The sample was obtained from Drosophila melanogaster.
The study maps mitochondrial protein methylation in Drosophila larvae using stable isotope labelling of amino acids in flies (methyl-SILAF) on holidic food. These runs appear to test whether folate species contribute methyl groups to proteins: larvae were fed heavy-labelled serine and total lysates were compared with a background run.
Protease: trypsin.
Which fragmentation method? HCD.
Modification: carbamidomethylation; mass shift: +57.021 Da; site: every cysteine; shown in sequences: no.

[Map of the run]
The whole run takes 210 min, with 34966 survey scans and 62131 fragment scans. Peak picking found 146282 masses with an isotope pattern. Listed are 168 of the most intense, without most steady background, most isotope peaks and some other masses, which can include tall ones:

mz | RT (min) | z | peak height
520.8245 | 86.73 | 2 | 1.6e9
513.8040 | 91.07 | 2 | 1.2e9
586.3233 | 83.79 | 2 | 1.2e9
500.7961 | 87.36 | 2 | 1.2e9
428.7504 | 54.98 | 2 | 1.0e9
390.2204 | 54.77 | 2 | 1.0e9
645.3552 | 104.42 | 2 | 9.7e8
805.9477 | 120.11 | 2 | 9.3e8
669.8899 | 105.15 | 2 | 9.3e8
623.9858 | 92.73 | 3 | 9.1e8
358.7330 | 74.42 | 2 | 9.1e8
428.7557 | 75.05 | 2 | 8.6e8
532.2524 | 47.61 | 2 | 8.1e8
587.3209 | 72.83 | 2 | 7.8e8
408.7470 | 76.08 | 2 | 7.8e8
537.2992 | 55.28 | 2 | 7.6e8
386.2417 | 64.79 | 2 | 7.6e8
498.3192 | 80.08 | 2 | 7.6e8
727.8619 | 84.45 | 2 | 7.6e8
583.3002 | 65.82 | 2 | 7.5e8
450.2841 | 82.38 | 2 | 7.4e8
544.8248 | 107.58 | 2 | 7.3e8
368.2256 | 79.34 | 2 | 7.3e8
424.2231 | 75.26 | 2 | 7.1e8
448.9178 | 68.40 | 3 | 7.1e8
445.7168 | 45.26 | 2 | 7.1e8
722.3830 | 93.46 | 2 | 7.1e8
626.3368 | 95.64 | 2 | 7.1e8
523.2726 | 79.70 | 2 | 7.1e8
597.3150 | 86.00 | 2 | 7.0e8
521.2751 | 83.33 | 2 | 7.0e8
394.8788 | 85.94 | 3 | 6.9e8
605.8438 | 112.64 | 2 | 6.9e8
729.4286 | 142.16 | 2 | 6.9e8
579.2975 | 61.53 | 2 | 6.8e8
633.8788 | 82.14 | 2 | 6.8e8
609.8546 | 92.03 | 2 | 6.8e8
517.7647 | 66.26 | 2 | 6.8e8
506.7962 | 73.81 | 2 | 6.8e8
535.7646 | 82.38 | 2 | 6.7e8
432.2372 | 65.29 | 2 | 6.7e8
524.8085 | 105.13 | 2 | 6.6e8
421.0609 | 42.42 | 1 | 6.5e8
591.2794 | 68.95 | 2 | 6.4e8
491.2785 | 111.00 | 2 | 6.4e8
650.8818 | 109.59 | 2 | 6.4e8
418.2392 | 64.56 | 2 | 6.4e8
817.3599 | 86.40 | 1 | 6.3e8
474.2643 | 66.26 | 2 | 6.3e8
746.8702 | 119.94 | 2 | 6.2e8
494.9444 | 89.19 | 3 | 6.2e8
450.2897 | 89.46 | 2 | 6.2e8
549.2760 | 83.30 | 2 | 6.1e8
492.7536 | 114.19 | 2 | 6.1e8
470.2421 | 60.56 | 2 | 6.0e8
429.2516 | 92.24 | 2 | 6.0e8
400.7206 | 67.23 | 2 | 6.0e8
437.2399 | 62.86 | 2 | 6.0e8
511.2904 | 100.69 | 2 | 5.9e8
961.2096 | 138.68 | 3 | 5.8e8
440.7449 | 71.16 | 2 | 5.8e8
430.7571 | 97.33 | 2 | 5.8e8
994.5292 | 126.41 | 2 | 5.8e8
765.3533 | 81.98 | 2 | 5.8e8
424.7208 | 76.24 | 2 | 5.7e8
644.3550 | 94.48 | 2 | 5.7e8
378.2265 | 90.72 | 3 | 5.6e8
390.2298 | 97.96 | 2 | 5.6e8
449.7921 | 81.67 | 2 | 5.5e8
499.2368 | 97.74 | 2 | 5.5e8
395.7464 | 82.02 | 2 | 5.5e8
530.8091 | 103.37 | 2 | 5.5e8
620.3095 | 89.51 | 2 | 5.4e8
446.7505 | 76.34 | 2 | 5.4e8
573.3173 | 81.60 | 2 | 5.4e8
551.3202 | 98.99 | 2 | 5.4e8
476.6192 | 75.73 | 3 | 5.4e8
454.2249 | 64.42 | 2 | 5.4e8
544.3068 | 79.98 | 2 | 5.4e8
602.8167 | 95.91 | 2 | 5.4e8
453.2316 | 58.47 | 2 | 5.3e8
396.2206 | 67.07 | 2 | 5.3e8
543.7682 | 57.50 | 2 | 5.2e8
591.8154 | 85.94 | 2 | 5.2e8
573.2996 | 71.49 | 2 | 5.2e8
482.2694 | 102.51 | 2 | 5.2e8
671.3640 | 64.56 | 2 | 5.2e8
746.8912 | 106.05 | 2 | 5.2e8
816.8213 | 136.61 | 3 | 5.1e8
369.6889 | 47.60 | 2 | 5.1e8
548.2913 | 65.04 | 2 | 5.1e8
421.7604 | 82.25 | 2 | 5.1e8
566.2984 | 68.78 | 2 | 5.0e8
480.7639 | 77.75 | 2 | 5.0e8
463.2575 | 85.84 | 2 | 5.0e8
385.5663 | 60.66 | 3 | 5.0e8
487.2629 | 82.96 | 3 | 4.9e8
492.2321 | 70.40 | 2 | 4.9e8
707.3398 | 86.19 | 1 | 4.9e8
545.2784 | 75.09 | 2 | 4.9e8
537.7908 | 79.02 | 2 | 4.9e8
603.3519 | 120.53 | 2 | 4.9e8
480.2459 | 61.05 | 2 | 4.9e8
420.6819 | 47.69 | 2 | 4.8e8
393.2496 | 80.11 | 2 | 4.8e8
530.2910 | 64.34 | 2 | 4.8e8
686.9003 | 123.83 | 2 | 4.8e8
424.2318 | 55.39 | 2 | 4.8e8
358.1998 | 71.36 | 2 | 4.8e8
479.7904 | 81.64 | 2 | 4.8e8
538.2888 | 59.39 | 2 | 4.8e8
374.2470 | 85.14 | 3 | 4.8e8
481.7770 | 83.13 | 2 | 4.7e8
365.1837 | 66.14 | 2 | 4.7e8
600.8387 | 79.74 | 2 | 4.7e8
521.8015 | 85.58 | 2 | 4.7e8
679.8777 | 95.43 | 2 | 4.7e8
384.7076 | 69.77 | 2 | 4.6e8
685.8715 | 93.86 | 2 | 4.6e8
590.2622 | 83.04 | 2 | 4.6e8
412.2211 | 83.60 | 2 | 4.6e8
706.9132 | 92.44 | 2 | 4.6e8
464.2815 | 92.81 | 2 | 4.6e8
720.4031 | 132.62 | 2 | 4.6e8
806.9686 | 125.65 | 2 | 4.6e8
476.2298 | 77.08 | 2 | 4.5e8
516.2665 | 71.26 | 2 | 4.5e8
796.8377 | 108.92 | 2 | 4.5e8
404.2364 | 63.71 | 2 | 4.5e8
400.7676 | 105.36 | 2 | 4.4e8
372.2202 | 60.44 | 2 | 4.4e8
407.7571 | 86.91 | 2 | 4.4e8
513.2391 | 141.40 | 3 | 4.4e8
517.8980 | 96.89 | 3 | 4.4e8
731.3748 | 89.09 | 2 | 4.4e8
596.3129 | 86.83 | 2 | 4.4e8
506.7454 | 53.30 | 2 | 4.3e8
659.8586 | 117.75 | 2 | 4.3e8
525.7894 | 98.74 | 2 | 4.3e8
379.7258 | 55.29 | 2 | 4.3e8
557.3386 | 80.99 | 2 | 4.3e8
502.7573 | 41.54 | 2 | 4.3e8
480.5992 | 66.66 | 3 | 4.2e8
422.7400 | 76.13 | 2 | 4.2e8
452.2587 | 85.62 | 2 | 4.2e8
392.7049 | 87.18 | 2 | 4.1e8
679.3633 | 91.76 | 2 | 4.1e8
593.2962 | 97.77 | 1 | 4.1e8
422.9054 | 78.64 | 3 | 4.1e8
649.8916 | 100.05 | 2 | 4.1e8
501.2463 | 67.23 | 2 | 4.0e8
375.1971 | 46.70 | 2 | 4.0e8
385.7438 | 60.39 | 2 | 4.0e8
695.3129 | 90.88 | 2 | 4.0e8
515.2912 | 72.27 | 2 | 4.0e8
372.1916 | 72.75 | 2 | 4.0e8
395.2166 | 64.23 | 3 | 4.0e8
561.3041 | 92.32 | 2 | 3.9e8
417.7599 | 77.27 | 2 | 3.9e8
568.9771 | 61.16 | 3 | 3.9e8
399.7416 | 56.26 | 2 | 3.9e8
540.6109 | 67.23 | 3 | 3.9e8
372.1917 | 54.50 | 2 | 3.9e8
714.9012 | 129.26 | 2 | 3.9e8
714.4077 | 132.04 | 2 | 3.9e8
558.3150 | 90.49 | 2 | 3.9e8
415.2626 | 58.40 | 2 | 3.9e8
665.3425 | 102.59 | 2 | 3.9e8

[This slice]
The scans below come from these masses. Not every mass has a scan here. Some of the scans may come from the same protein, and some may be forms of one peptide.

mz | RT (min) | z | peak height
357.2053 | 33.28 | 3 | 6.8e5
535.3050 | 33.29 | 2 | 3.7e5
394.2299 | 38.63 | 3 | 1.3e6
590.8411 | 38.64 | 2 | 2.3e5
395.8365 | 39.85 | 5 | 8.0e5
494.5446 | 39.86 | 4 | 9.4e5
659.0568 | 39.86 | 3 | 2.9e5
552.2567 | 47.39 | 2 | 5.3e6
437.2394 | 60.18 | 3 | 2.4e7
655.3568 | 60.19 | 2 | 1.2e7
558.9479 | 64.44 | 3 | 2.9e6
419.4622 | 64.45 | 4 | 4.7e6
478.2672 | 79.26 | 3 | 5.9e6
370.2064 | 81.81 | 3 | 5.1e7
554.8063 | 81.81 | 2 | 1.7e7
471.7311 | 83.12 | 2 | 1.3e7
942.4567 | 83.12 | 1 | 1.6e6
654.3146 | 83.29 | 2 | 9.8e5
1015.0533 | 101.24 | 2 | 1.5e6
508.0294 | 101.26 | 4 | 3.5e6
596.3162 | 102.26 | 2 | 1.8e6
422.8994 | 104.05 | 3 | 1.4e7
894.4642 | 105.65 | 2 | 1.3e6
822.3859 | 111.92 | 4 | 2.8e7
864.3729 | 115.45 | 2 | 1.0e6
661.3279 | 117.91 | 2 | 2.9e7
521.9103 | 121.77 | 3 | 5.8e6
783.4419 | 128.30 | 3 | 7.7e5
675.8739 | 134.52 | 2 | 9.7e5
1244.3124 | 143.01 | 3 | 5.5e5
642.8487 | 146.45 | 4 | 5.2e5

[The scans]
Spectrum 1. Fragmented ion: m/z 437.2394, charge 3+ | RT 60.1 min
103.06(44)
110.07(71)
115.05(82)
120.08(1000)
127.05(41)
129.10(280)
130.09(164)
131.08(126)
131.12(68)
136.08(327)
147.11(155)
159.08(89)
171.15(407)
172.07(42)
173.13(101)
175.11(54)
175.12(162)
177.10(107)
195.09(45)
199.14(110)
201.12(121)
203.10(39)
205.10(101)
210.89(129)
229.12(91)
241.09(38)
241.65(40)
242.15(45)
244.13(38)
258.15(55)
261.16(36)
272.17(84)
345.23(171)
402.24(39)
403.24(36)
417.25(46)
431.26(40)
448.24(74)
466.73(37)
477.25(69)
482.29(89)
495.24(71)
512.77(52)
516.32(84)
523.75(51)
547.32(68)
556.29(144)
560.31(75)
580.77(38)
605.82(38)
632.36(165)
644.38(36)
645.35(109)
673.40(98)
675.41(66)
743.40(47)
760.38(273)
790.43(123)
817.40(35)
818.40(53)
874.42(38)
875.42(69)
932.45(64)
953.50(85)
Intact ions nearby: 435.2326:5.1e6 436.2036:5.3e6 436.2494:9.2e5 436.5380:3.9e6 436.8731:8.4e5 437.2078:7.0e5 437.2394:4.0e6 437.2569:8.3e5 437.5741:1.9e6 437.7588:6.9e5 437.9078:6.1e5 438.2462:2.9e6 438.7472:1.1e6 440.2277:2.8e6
Peptide: VVSAYDKVTAEK (confidence 99%)
Source protein: Acyl carrier protein (A0A1B2AKC6)
Fragment assignments:
* 129.10 = y1-H2O
* 130.09 = y1-NH3
* 136.08 = Imm-Y
* 147.11 = y1
* 171.15 = a2
* 199.14 = b2
* 258.15 = y2-H2O
* 448.24 = y4
* 477.25 = y8++
* 512.77 = y9++
* 547.32 = y5
* 556.29 = y10++
* 605.82 = y11++
* 675.41 = y6
* 790.43 = y7
* 953.50 = y8

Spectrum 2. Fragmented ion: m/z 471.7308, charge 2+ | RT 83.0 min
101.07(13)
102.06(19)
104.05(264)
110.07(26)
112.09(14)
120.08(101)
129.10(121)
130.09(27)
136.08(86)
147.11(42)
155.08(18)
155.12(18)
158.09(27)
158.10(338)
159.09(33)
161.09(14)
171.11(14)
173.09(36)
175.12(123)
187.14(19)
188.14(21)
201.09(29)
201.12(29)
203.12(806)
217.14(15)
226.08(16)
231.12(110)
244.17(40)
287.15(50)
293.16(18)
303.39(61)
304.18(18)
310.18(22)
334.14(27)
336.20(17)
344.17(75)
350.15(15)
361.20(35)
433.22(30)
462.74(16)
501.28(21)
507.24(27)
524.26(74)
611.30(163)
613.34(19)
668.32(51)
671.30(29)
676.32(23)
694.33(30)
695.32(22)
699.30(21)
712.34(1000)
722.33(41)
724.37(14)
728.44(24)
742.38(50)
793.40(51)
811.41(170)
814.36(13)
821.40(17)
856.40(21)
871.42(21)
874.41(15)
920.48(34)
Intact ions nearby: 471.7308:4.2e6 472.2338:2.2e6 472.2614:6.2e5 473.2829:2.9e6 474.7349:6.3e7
Peptide: MVTSYWR (confidence 99%)
Source protein: Large ribosomal subunit protein bL35m (mRpL35, Q8MS27)
Fragment assignments:
* 104.05 = Imm-M
* 112.09 = Imm-R-NH3
* 136.08 = Imm-Y
* 158.09 = y1-NH3
* 159.09 = Imm-W
* 175.12 = y1
* 201.12 = int(VT)
* 203.12 = a2
* 231.12 = b2
* 344.17 = y2-NH3
* 350.15 = int(YW)
* 361.20 = y2
* 507.24 = y3-NH3
* 524.26 = y3
* 611.30 = y4
* 694.33 = y5-H2O
* 695.32 = y5-NH3
* 712.34 = y5
* 793.40 = y6-H2O
* 811.41 = y6

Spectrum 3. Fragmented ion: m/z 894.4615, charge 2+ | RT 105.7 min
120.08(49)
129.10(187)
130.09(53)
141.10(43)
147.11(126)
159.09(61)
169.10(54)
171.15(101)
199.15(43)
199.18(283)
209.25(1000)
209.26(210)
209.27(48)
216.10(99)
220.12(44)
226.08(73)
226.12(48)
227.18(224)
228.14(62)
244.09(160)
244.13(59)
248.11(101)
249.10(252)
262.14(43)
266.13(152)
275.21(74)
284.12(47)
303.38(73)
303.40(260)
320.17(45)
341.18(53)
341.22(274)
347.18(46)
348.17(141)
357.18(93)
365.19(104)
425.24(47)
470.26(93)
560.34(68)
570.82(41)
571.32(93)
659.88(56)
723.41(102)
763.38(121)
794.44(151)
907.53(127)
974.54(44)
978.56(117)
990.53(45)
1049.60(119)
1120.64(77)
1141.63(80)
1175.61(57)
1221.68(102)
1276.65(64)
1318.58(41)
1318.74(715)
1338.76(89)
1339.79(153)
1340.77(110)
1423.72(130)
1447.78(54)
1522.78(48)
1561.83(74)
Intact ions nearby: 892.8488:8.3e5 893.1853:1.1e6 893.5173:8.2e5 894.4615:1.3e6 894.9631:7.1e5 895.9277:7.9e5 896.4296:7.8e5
Peptide: QHVFTNATQSWLLDK (confidence 99%)
Source protein: Large ribosomal subunit protein bL35m (mRpL35, Q8MS27)
Fragment assignments:
* 120.08 = Imm-F
* 129.10 = y1-H2O
* 130.09 = y1-NH3
* 147.11 = y1
* 159.09 = Imm-W
* 244.13 = y2-H2O
* 248.11 = b2-H2O
* 249.10 = b2-NH3
* 262.14 = y2
* 266.13 = b2
* 347.18 = b3-H2O
* 348.17 = b3-NH3
* 365.19 = b3
* 990.53 = y8
* 1175.61 = y10
* 1276.65 = y11
* 1423.72 = y12
* 1522.78 = y13

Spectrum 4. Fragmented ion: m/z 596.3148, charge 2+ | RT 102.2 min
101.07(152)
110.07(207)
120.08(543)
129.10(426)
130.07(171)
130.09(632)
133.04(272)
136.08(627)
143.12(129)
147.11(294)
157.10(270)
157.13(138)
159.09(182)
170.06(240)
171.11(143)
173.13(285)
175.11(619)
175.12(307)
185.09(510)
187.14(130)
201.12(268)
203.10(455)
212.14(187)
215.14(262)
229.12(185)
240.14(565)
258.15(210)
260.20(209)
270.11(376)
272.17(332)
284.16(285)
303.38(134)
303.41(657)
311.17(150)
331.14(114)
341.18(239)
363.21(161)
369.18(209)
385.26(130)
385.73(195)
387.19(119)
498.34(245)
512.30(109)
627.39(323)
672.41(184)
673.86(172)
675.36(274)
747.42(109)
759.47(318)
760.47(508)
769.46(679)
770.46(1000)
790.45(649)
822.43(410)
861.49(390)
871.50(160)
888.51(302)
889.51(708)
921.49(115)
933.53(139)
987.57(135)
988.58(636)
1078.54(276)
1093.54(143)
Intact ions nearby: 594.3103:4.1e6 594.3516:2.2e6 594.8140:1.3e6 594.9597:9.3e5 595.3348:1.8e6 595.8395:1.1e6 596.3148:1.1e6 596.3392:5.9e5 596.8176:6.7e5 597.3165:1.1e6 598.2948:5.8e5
Peptide: LGCAYELIPR (confidence 99%)
Source protein: CG15717-PA (CG15717, B4F5F3)
Fragment assignments:
* 133.04 = Imm-C(cam)
* 136.08 = Imm-Y
* 143.12 = a2
* 171.11 = b2
* 175.12 = y1
* 272.17 = y2
* 331.14 = b3
* 385.26 = y3
* 498.34 = y4
* 627.39 = y5
* 790.45 = y6
* 861.49 = y7
* 1078.54 = y9

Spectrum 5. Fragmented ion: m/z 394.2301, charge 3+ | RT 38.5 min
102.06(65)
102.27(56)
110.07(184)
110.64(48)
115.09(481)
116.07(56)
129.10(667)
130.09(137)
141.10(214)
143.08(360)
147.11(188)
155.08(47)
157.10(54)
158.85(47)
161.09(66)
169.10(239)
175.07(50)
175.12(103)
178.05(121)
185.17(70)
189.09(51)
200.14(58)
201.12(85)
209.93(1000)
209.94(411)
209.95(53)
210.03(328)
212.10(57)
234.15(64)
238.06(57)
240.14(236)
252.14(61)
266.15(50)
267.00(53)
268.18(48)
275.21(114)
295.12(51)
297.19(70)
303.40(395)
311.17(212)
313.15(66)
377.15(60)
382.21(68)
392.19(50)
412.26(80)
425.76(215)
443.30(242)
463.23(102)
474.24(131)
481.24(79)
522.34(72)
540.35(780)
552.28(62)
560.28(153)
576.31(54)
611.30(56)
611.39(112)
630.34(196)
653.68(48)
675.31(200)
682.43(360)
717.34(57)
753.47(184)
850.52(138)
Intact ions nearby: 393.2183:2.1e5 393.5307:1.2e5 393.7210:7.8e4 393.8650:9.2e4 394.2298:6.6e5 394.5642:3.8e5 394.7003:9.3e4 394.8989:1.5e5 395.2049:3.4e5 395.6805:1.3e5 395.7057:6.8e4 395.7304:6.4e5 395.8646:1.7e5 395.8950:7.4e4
Peptide: AASTPAAAPPAKK (confidence 99%)
Source protein: Large ribosomal subunit protein eL22 (RpL22, P50887)
Fragment assignments:
* 115.09 = a2
* 129.10 = y1-H2O
* 130.09 = y1-NH3
* 143.08 = b2
* 147.11 = y1
* 212.10 = b3-H2O
* 240.14 = int(PAA)
* 266.15 = int(APP)
* 275.21 = y2
* 297.19 = int(PAK)
* 311.17 = int(PAAA)
* 313.15 = b4-H2O
* 425.76 = y9++
* 443.30 = y4
* 481.24 = b6-H2O
* 540.35 = y5
* 552.28 = b7-H2O
* 611.39 = y6
* 682.43 = y7
* 753.47 = y8
* 850.52 = y9

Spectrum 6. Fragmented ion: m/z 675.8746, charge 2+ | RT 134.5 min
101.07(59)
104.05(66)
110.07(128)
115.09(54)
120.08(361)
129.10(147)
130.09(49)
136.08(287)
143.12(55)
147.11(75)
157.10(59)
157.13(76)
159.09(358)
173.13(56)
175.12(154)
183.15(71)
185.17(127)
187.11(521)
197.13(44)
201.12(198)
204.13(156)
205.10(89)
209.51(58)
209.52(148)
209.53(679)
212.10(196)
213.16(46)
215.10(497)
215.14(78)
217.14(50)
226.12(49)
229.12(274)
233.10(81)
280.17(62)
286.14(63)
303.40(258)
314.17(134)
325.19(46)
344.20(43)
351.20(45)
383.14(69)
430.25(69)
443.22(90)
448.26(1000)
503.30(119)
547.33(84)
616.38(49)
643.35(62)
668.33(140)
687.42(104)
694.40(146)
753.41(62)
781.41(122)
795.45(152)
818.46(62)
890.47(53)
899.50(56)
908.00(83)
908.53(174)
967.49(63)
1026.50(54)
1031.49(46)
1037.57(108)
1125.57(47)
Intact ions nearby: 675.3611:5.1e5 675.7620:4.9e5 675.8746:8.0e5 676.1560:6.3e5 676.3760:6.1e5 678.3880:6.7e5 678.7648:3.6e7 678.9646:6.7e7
Peptide: DVVELTFVPFGK (confidence 99%)
Source protein: GILT-like protein 1 (GILT1, Q95RA9)
Fragment assignments:
* 120.08 = Imm-F
* 129.10 = y1-H2O
* 130.09 = y1-NH3
* 147.11 = y1
* 187.11 = a2
* 204.13 = y2
* 215.10 = b2
* 314.17 = b3
* 344.20 = int(FVP)
* 351.20 = y3
* 430.25 = y4-H2O
* 443.22 = b4
* 448.26 = y4
* 547.33 = y5
* 694.40 = y6
* 795.45 = y7
* 908.53 = y8
* 1037.57 = y9

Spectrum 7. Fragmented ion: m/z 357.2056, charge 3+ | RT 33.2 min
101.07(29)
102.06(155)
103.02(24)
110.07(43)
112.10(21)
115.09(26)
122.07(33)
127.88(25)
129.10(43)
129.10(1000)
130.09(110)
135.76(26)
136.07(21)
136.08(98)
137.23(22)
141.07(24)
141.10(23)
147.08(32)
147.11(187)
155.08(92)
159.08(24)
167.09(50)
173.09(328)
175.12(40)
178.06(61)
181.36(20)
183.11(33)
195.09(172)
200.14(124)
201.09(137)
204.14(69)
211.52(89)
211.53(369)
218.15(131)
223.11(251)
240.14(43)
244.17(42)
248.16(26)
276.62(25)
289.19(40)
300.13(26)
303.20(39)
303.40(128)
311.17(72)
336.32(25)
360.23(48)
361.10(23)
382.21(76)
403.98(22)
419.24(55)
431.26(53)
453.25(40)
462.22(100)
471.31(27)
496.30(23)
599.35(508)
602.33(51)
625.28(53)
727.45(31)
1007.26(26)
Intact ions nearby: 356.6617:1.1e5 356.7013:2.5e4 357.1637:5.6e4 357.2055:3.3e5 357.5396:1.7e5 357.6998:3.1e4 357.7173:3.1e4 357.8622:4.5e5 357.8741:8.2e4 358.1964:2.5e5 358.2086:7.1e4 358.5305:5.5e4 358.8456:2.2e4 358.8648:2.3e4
Peptide: AEAAKPAAAAAK (confidence 99%)
Source protein: Large ribosomal subunit protein eL22 (RpL22, P50887)
Fragment assignments:
* 102.06 = Imm-E
* 129.10 = y1-H2O
* 130.09 = y1-NH3
* 147.11 = y1
* 173.09 = a2
* 200.14 = y2-H2O
* 201.09 = b2
* 218.15 = y2
* 240.14 = int(PAA)
* 289.19 = y3
* 311.17 = b7-H2O++
* 360.23 = y4
* 382.21 = b9-H2O++
* 431.26 = y5
* 453.25 = b5-H2O
* 599.35 = y7
* 727.45 = y8

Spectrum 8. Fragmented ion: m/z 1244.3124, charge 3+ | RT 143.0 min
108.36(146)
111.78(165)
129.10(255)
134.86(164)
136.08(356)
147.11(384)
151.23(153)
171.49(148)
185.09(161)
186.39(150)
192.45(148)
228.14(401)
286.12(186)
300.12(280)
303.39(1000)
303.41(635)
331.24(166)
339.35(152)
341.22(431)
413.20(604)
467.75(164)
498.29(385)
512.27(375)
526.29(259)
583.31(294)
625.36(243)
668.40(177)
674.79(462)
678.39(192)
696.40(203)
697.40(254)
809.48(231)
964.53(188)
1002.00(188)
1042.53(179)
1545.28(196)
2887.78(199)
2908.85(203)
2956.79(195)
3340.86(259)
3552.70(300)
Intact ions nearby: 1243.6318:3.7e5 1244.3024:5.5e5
Peptide: LPSDIVAINCFNPDLDPIWESFAADRNDVLLAK with an M+2 precursor (confidence 50%) / something else (confidence 50%)
Source protein: CG15717-PA (CG15717, B4F5F3), if the peptide is right
Fragment assignments:
* 129.10 = y1-H2O
* 147.11 = y1
* 300.12 = int(PSD)
* 331.24 = y3
* 413.20 = b4
* 498.29 = a5
* 512.27 = int(PSDIV)
* 526.29 = b5
* 583.31 = int(PSDIVA)
* 625.36 = b6
* 678.39 = b7-H2O
* 696.40 = b7
* 697.40 = b7 M+1
* 809.48 = b8

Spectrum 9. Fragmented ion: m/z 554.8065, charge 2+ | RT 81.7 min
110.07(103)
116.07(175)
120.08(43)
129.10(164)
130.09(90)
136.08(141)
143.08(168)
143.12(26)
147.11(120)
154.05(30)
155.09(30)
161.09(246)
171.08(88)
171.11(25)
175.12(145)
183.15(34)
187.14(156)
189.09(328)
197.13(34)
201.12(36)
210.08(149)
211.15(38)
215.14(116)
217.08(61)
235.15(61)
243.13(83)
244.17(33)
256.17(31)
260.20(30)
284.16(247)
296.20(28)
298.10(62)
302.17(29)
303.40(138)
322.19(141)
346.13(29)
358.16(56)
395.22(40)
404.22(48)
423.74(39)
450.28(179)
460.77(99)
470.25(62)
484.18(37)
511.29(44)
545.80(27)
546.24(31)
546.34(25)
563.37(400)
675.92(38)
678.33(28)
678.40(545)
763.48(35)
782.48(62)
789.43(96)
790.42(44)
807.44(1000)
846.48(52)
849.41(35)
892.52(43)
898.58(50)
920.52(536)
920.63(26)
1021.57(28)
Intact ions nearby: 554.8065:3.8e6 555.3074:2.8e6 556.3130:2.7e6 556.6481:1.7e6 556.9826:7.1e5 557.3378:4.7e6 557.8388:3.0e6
Peptide: STIEDIKFR (confidence 99%)
Source protein: Acyl carrier protein (A0A1B2AKC6)
Fragment assignments:
* 120.08 = Imm-F
* 161.09 = a2
* 171.08 = b2-H2O
* 175.12 = y1
* 187.14 = int(TI-CO)
* 189.09 = b2
* 197.13 = int(TI-H2O)
* 215.14 = int(TI)
* 243.13 = int(IE)
* 284.16 = b3-H2O
* 302.17 = b3
* 322.19 = y2
* 358.16 = int(IED)
* 395.22 = y6-H2O++
* 404.22 = y6++
* 450.28 = y3
* 460.77 = y7++
* 511.29 = y8++
* 545.80 = precursor-H2O++
* 546.24 = b5
* 546.34 = y4-NH3
* 563.37 = y4
* 678.40 = y5
* 789.43 = y6-H2O
* 807.44 = y6
* 920.52 = y7
* 1021.57 = y8

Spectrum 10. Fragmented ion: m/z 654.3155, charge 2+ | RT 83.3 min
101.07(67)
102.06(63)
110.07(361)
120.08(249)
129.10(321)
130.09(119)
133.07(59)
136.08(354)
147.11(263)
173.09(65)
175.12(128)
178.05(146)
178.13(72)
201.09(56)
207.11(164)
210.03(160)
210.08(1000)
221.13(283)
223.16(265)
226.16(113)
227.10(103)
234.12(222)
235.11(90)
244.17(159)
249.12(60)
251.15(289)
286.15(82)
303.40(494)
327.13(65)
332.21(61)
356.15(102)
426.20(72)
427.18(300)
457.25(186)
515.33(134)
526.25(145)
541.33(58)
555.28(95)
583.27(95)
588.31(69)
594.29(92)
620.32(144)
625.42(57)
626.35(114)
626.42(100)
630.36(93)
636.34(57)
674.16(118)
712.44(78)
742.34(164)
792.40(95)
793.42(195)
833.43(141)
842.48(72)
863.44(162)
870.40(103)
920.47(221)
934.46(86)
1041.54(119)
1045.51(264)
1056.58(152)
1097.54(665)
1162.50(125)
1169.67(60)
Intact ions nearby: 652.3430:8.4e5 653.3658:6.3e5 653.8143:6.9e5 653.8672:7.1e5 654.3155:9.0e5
Peptide: NFPDNVYPGQR with an M+1 precursor (confidence 85%) / something else (confidence 15%)
Source protein: GILT-like protein 1 (GILT1, Q95RA9)
Fragment assignments:
* 101.07 = Imm-Q
* 120.08 = Imm-F
* 136.08 = Imm-Y
* 175.12 = y1
* 234.12 = a2
* 286.15 = y2-NH3
* 457.25 = y4
* 620.32 = y5
* 833.43 = y7
* 1045.51 = y9

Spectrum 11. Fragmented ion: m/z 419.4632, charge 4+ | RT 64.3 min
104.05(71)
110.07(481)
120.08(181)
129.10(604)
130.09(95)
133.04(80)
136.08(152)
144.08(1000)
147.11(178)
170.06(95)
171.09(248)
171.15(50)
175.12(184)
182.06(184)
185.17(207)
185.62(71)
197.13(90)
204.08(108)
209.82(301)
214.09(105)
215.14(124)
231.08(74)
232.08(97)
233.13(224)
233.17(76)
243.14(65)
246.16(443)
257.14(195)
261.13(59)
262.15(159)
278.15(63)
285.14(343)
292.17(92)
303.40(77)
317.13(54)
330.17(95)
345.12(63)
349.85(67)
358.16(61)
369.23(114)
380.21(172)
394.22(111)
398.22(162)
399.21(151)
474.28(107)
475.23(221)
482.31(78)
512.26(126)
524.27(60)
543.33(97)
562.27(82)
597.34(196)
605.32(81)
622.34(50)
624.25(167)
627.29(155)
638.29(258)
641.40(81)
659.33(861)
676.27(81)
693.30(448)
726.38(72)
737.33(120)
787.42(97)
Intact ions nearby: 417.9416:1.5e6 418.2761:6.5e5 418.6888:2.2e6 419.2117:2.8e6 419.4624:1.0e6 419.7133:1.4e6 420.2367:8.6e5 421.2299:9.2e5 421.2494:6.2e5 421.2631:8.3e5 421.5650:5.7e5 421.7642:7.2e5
Peptide: HFINDPYKPYHSR with an M+1 precursor (confidence 99%)
Source protein: Large ribosomal subunit protein bL35m (mRpL35, Q8MS27)
Fragment assignments:
* 110.07 = Imm-H
* 120.08 = Imm-F
* 136.08 = Imm-Y
* 175.12 = y1
* 257.14 = a2
* 262.15 = y2
* 285.14 = b2
* 330.17 = y5++
* 349.85 = y8+++
* 380.21 = b3-H2O
* 394.22 = y6++
* 398.22 = b3
* 399.21 = y3
* 512.26 = b4
* 524.27 = y8++
* 562.27 = y4
* 627.29 = b5
* 659.33 = y5
* 787.42 = y6

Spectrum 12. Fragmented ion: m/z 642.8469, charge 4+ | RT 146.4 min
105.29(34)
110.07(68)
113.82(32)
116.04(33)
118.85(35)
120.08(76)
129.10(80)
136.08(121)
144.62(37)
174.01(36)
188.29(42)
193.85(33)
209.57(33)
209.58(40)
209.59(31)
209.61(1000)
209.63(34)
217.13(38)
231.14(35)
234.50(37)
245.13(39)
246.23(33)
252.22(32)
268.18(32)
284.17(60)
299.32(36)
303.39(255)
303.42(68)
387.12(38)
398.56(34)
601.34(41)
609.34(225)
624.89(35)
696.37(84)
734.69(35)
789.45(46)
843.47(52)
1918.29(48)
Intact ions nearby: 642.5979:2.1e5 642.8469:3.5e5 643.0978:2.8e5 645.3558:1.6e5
Peptide: no reliable match

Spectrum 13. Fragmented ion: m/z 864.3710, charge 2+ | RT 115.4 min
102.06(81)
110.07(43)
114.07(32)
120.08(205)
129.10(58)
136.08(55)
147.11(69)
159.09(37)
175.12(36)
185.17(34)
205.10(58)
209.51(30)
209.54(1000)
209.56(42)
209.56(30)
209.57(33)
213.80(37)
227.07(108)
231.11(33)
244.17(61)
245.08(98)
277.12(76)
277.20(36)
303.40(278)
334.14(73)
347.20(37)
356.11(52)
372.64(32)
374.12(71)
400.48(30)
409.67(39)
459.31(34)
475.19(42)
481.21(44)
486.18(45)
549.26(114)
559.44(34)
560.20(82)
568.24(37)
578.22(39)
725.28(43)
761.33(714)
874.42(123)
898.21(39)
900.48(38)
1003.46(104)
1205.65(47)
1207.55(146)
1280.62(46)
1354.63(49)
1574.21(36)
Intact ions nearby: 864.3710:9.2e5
Peptide: EDEFGFEIPDSDAEK (confidence 99%)
Source protein: Acyl carrier protein (A0A1B2AKC6)
Fragment assignments:
* 102.06 = a1
* 120.08 = Imm-F
* 129.10 = y1-H2O
* 147.11 = y1
* 205.10 = int(FG)
* 227.07 = b2-H2O
* 245.08 = b2
* 277.12 = int(EF)
* 334.14 = int(EFG)
* 347.20 = y3
* 356.11 = b3-H2O
* 374.12 = b3
* 481.21 = int(EFGF)
* 486.18 = int(PDSDA)
* 549.26 = y5
* 560.20 = b5-H2O
* 578.22 = b5
* 725.28 = b6
* 761.33 = y7
* 874.42 = y8
* 1003.46 = y9
* 1207.55 = y11
* 1354.63 = y12

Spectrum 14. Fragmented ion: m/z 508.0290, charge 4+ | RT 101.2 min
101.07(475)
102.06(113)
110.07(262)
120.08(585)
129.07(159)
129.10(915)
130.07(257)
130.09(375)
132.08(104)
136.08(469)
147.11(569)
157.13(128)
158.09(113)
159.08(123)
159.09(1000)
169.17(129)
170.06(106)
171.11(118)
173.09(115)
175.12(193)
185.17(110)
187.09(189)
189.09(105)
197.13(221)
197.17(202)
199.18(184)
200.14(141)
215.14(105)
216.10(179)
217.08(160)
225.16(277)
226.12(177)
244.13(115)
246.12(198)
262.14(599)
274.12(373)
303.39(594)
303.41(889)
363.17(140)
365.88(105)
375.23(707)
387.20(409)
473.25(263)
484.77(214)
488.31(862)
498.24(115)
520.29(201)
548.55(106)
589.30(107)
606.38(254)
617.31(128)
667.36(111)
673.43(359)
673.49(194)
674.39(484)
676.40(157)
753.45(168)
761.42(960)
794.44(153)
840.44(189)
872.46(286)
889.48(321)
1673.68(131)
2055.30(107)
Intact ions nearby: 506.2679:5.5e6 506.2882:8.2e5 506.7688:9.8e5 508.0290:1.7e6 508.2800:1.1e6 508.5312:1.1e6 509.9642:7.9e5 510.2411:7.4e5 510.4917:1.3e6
Compared with scan 3, the neutral mass is about 241.18 Da heavier. Recurring here: scan 3's y1 and y2. Moved by the same mass: scan 3's b3 to 606.38 (b5 here).
Peptide: LKQHVFTNATQSWLLDK (confidence 99%)
Source protein: Large ribosomal subunit protein bL35m (mRpL35, Q8MS27)
Fragment assignments:
* 101.07 = Imm-Q
* 110.07 = Imm-H
* 120.08 = Imm-F
* 129.10 = y1-H2O
* 130.09 = y1-NH3
* 147.11 = y1
* 159.09 = Imm-W
* 173.09 = int(AT)
* 216.10 = int(TN)
* 225.16 = b2-NH3
* 244.13 = y2-H2O
* 246.12 = int(SW-CO)
* 262.14 = y2
* 274.12 = int(SW)
* 363.17 = int(FTN)
* 375.23 = y3
* 387.20 = int(SWL)
* 484.77 = b8++
* 488.31 = y4
* 520.29 = b9++
* 606.38 = b5
* 674.39 = y5
* 753.45 = b6
* 761.42 = y6
* 872.46 = y7-NH3
* 889.48 = y7

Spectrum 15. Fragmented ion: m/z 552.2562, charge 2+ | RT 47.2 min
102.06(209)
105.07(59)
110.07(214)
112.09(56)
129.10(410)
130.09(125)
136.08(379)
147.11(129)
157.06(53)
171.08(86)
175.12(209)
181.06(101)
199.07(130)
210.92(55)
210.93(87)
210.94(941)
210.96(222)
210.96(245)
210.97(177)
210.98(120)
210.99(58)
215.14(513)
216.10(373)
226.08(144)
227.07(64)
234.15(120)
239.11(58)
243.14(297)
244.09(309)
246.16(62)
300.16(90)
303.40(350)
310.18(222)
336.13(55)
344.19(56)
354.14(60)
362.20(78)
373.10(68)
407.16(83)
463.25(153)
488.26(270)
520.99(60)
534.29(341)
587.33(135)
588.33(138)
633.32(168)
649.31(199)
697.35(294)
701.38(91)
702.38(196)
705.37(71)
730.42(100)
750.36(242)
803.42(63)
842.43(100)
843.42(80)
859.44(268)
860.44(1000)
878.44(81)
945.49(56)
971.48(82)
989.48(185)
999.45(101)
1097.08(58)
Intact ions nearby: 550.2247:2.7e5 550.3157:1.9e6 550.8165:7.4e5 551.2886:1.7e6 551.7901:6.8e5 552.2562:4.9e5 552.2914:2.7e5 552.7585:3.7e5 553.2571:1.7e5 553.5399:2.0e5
Peptide: NEYYATQSK (confidence 99%)
Source protein: Large ribosomal subunit protein bL35m (mRpL35, Q8MS27)
Fragment assignments:
* 102.06 = Imm-E
* 129.10 = y1-H2O
* 130.09 = y1-NH3
* 136.08 = Imm-Y
* 147.11 = y1
* 216.10 = a2
* 226.08 = b2-H2O
* 227.07 = b2-NH3
* 234.15 = y2
* 244.09 = b2
* 344.19 = y3-H2O
* 362.20 = y3
* 407.16 = b3
* 463.25 = y4
* 534.29 = y5
* 697.35 = y6

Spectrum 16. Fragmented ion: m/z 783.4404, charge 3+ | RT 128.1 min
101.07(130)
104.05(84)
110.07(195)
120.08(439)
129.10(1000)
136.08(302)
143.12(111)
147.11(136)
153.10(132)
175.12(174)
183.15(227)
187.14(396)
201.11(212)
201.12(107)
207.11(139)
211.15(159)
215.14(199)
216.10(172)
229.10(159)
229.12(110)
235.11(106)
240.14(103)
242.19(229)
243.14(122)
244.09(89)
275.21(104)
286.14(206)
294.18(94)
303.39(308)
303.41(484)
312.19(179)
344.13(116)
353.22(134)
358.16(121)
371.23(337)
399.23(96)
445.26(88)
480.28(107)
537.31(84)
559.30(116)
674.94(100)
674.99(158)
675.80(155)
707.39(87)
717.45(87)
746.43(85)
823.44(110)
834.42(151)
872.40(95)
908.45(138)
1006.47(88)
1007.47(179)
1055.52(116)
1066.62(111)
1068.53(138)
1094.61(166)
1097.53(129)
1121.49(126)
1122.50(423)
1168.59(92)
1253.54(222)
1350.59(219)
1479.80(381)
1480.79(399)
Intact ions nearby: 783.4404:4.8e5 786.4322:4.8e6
Peptide: LKEPLTSVPTILFNEQFDKK with an M+1 precursor (confidence 99%)
Source protein: GILT-like protein 1 (GILT1, Q95RA9)
Fragment assignments:
* 101.07 = Imm-Q
* 120.08 = Imm-F
* 129.10 = y1-H2O
* 147.11 = y1
* 242.19 = b2
* 275.21 = y2
* 353.22 = b3-H2O
* 371.23 = b3
* 537.31 = y4
* 908.45 = y7
* 1055.52 = y8
* 1066.62 = b10
* 1479.80 = y12
* 1480.79 = y12 M+1

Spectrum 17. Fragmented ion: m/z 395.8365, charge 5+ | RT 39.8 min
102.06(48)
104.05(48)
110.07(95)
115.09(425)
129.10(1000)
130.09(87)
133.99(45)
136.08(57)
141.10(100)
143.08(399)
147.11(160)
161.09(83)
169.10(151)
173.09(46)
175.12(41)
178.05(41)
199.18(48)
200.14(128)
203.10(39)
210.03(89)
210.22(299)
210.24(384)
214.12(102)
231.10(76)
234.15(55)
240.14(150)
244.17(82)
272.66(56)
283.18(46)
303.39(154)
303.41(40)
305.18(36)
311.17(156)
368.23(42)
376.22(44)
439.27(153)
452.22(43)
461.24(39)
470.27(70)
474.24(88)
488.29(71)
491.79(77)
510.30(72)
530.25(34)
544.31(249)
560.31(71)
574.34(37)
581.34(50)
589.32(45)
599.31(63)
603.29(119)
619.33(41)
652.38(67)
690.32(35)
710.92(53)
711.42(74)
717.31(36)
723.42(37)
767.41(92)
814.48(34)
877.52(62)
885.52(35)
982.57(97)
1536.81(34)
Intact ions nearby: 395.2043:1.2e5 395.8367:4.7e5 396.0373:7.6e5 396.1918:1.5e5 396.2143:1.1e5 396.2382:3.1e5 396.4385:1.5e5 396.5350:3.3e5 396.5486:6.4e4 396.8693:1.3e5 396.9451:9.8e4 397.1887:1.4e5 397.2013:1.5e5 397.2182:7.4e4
Peptide: AAAAAAKPAAAKPAAAKPAAASK (confidence 99%)
Source protein: Large ribosomal subunit protein eL22 (RpL22, P50887)
Fragment assignments:
* 115.09 = a2
* 129.10 = y1-H2O
* 130.09 = y1-NH3
* 143.08 = b2
* 147.11 = y1
* 214.12 = b3
* 234.15 = y2
* 240.14 = int(PAA)
* 272.66 = y6++
* 305.18 = y3
* 311.17 = int(PAAA)
* 368.23 = int(AAKP)
* 376.22 = y4
* 439.27 = int(PAAAK)
* 491.79 = y11++
* 510.30 = b18+++
* 544.31 = y6
* 581.34 = b14++
* 652.38 = b8
* 710.92 = y16++
* 711.42 = y16++ M+1
* 723.42 = b9
* 814.48 = y9
* 885.52 = y10
* 982.57 = y11

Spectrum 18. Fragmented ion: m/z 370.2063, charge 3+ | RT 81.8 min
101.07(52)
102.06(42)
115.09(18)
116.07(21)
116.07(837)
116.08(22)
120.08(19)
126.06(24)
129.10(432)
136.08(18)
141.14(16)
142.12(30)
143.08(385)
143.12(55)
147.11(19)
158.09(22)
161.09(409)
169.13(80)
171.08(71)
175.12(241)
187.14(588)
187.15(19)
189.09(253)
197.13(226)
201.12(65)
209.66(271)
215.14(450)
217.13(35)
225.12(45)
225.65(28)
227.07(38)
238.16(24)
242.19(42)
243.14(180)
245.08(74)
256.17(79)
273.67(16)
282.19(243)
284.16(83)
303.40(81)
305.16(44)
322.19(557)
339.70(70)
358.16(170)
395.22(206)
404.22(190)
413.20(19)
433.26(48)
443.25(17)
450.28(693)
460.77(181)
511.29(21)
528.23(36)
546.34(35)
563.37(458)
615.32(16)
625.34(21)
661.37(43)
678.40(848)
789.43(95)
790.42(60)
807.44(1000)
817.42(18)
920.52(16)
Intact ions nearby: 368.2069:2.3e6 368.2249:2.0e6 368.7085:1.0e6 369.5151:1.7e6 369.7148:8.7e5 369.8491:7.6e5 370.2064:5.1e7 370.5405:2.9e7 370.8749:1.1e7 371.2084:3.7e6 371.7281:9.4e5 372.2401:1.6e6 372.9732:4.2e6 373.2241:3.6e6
The same neutral mass as scan 9, in a different charge state and at about the same time. The peaks in common include scan 9's y3, y4, y5, y6, y6++, y7, y7++ and y8++.
Peptide: STIEDIKFR (confidence 99%)
Source protein: Acyl carrier protein (A0A1B2AKC6)
Fragment assignments:
* 102.06 = Imm-E
* 120.08 = Imm-F
* 158.09 = y1-NH3
* 161.09 = a2
* 171.08 = b2-H2O
* 175.12 = y1
* 187.14 = int(TI-CO)
* 189.09 = b2
* 197.13 = int(TI-H2O)
* 215.14 = int(TI)
* 217.13 = y3-NH3++
* 225.12 = int(IE-H2O)
* 225.65 = y3++
* 227.07 = int(ED-H2O)
* 242.19 = int(IK)
* 243.14 = int(IE)
* 245.08 = int(ED)
* 273.67 = y4-NH3++
* 282.19 = y4++
* 284.16 = b3-H2O
* 305.16 = y2-NH3
* 322.19 = y2
* 339.70 = y5++
* 358.16 = int(IED)
* 395.22 = y6-H2O++
* 404.22 = y6++
* 413.20 = b4-H2O
* 433.26 = y3-NH3
* 450.28 = y3
* 460.77 = y7++
* 511.29 = y8++
* 528.23 = b5-H2O
* 546.34 = y4-NH3
* 563.37 = y4
* 661.37 = y5-NH3
* 678.40 = y5
* 789.43 = y6-H2O
* 790.42 = y6-NH3
* 807.44 = y6
* 920.52 = y7

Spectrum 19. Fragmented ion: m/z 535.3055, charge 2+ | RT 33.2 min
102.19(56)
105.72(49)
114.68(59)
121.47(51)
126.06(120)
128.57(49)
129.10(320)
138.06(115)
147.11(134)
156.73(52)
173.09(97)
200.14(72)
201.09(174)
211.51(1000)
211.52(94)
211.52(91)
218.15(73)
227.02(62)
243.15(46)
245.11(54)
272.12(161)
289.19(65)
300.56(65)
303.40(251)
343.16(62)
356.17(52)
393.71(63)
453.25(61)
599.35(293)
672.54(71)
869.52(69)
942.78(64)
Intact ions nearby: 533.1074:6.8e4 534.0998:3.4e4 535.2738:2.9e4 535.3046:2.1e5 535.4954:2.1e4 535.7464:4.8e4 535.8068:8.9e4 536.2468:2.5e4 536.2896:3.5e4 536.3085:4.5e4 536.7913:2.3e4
The same neutral mass as scan 7, at another charge and at about the same time. The peaks in common include scan 7's b2, y1, y2, y3 and y7.
Peptide: AEAAKPAAAAAK (confidence 99%)
Source protein: Large ribosomal subunit protein eL22 (RpL22, P50887)
Fragment assignments:
* 129.10 = y1-H2O
* 147.11 = y1
* 173.09 = a2
* 200.14 = y2-H2O
* 201.09 = b2
* 218.15 = y2
* 272.12 = b3
* 289.19 = y3
* 343.16 = b4
* 453.25 = b5-H2O
* 599.35 = y7
* 869.52 = y10

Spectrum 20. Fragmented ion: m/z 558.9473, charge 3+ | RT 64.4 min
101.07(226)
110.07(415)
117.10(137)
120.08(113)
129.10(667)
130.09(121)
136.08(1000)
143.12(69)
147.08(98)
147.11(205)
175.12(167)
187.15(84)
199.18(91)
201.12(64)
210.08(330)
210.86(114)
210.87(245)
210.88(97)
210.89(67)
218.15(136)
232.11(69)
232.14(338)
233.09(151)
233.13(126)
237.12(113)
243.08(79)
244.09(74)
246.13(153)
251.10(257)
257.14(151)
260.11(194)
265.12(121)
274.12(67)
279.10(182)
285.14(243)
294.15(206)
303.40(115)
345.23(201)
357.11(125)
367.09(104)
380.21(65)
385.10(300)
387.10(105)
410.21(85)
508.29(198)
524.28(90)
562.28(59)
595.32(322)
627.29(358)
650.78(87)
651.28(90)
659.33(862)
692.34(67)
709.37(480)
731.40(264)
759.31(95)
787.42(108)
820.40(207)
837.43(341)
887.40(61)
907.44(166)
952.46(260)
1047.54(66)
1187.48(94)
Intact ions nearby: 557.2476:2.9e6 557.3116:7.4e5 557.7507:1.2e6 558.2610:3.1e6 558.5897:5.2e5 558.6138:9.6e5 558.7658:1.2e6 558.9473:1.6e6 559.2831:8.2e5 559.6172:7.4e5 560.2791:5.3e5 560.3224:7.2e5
Peptide: HFINDPYKPYHSR with an M+1 precursor (confidence 99%)
Source protein: Large ribosomal subunit protein bL35m (mRpL35, Q8MS27)
Fragment assignments:
* 110.07 = Imm-H
* 120.08 = Imm-F
* 136.08 = Imm-Y
* 175.12 = y1
* 257.14 = a2
* 285.14 = b2
* 380.21 = b3-H2O
* 524.28 = y8++
* 562.28 = y4
* 627.29 = b5
* 659.33 = y5
* 787.42 = y6
* 887.40 = b7
* 1047.54 = y8

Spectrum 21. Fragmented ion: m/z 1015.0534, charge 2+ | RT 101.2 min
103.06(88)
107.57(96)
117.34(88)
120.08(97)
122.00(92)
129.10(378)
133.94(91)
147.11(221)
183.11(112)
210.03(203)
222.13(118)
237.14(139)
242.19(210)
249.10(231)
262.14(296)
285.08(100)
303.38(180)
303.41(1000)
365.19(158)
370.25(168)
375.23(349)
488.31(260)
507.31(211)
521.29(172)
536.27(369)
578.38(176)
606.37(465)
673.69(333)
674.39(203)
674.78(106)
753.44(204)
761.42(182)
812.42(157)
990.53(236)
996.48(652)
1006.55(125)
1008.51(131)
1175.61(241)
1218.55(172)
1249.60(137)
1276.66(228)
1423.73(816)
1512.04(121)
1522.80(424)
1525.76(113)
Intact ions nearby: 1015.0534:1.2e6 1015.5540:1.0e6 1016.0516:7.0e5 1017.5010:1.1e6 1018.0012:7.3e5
Same neutral mass as scan 14, in a different charge state and at about the same time. The peaks in common include scan 14's b5, b6, y1, y2, y3, y4, y5 and y6.
Peptide: LKQHVFTNATQSWLLDK (confidence 99%)
Source protein: Large ribosomal subunit protein bL35m (mRpL35, Q8MS27)
Fragment assignments:
* 120.08 = Imm-F
* 129.10 = y1-H2O
* 147.11 = y1
* 237.14 = int(HV)
* 242.19 = b2
* 262.14 = y2
* 365.19 = int(QHV)
* 370.25 = b3
* 375.23 = y3
* 488.31 = y4
* 507.31 = b4
* 578.38 = a5
* 606.37 = b5
* 674.39 = y5
* 753.44 = b6
* 761.42 = y6
* 990.53 = y8
* 1175.61 = y10
* 1276.66 = y11
* 1423.73 = y12
* 1522.80 = y13

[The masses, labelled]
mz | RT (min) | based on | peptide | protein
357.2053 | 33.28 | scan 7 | AEAAKPAAAAAK | RpL22
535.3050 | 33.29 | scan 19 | AEAAKPAAAAAK | RpL22
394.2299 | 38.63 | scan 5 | AASTPAAAPPAKK | RpL22
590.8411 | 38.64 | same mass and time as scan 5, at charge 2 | AASTPAAAPPAKK | RpL22
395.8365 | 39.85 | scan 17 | AAAAAAKPAAAKPAAAKPAAASK | RpL22
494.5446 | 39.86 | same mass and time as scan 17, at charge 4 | AAAAAAKPAAAKPAAAKPAAASK | RpL22
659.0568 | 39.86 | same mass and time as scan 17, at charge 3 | AAAAAAKPAAAKPAAAKPAAASK | RpL22
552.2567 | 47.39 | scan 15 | NEYYATQSK | mRpL35
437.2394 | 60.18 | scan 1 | VVSAYDKVTAEK | Acyl carrier protein (A0A1B2AKC6)
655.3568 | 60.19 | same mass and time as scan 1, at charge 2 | VVSAYDKVTAEK | Acyl carrier protein (A0A1B2AKC6)
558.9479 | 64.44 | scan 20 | HFINDPYKPYHSR with an M+1 precursor | mRpL35
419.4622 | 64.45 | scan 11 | HFINDPYKPYHSR with an M+1 precursor | mRpL35
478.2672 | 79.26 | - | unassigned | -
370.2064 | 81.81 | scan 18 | STIEDIKFR | Acyl carrier protein (A0A1B2AKC6)
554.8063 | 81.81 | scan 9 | STIEDIKFR | Acyl carrier protein (A0A1B2AKC6)
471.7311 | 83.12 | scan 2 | MVTSYWR | mRpL35
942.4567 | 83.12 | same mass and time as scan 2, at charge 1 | MVTSYWR | mRpL35
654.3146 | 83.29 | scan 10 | NFPDNVYPGQR with an M+1 precursor | GILT1
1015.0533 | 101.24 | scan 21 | LKQHVFTNATQSWLLDK | mRpL35
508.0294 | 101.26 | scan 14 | LKQHVFTNATQSWLLDK | mRpL35
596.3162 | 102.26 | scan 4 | LGCAYELIPR | CG15717-PA (B4F5F3)
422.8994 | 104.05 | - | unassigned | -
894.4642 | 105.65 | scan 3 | QHVFTNATQSWLLDK | mRpL35
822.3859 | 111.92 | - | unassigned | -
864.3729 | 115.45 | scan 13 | EDEFGFEIPDSDAEK | Acyl carrier protein (A0A1B2AKC6)
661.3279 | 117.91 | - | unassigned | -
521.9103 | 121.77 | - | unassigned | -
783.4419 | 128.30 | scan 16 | LKEPLTSVPTILFNEQFDKK with an M+1 precursor | GILT1
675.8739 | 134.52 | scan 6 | DVVELTFVPFGK | GILT1
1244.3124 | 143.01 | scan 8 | LPSDIVAINCFNPDLDPIWESFAADRNDVLLAK with an M+2 precursor (uncertain) | CG15717-PA (B4F5F3), if the peptide is right
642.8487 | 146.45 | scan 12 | unassigned | -

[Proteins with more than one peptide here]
- Scans 1, 9, 13 and 18: 3 peptides of Acyl carrier protein (A0A1B2AKC6). These scans cover residues 61-69, 73-84 and 110-124 of its 143 residues.
- Scans 2, 3, 11, 14, 15, 20 and 21: 5 peptides of Large ribosomal subunit protein bL35m (mRpL35, Q8MS27). These scans cover residues 126-149 and 153-174 of its 178 residues.
- Scans 5, 7, 17 and 19: 3 peptides of Large ribosomal subunit protein eL22 (RpL22, P50887). These scans cover residues 40-51, 65-87 and 120-132 of its 299 residues.
- Scans 6, 10 and 16: 3 peptides of GILT-like protein 1 (GILT1, Q95RA9). These scans cover residues 56-67, 129-139 and 175-194 of its 250 residues.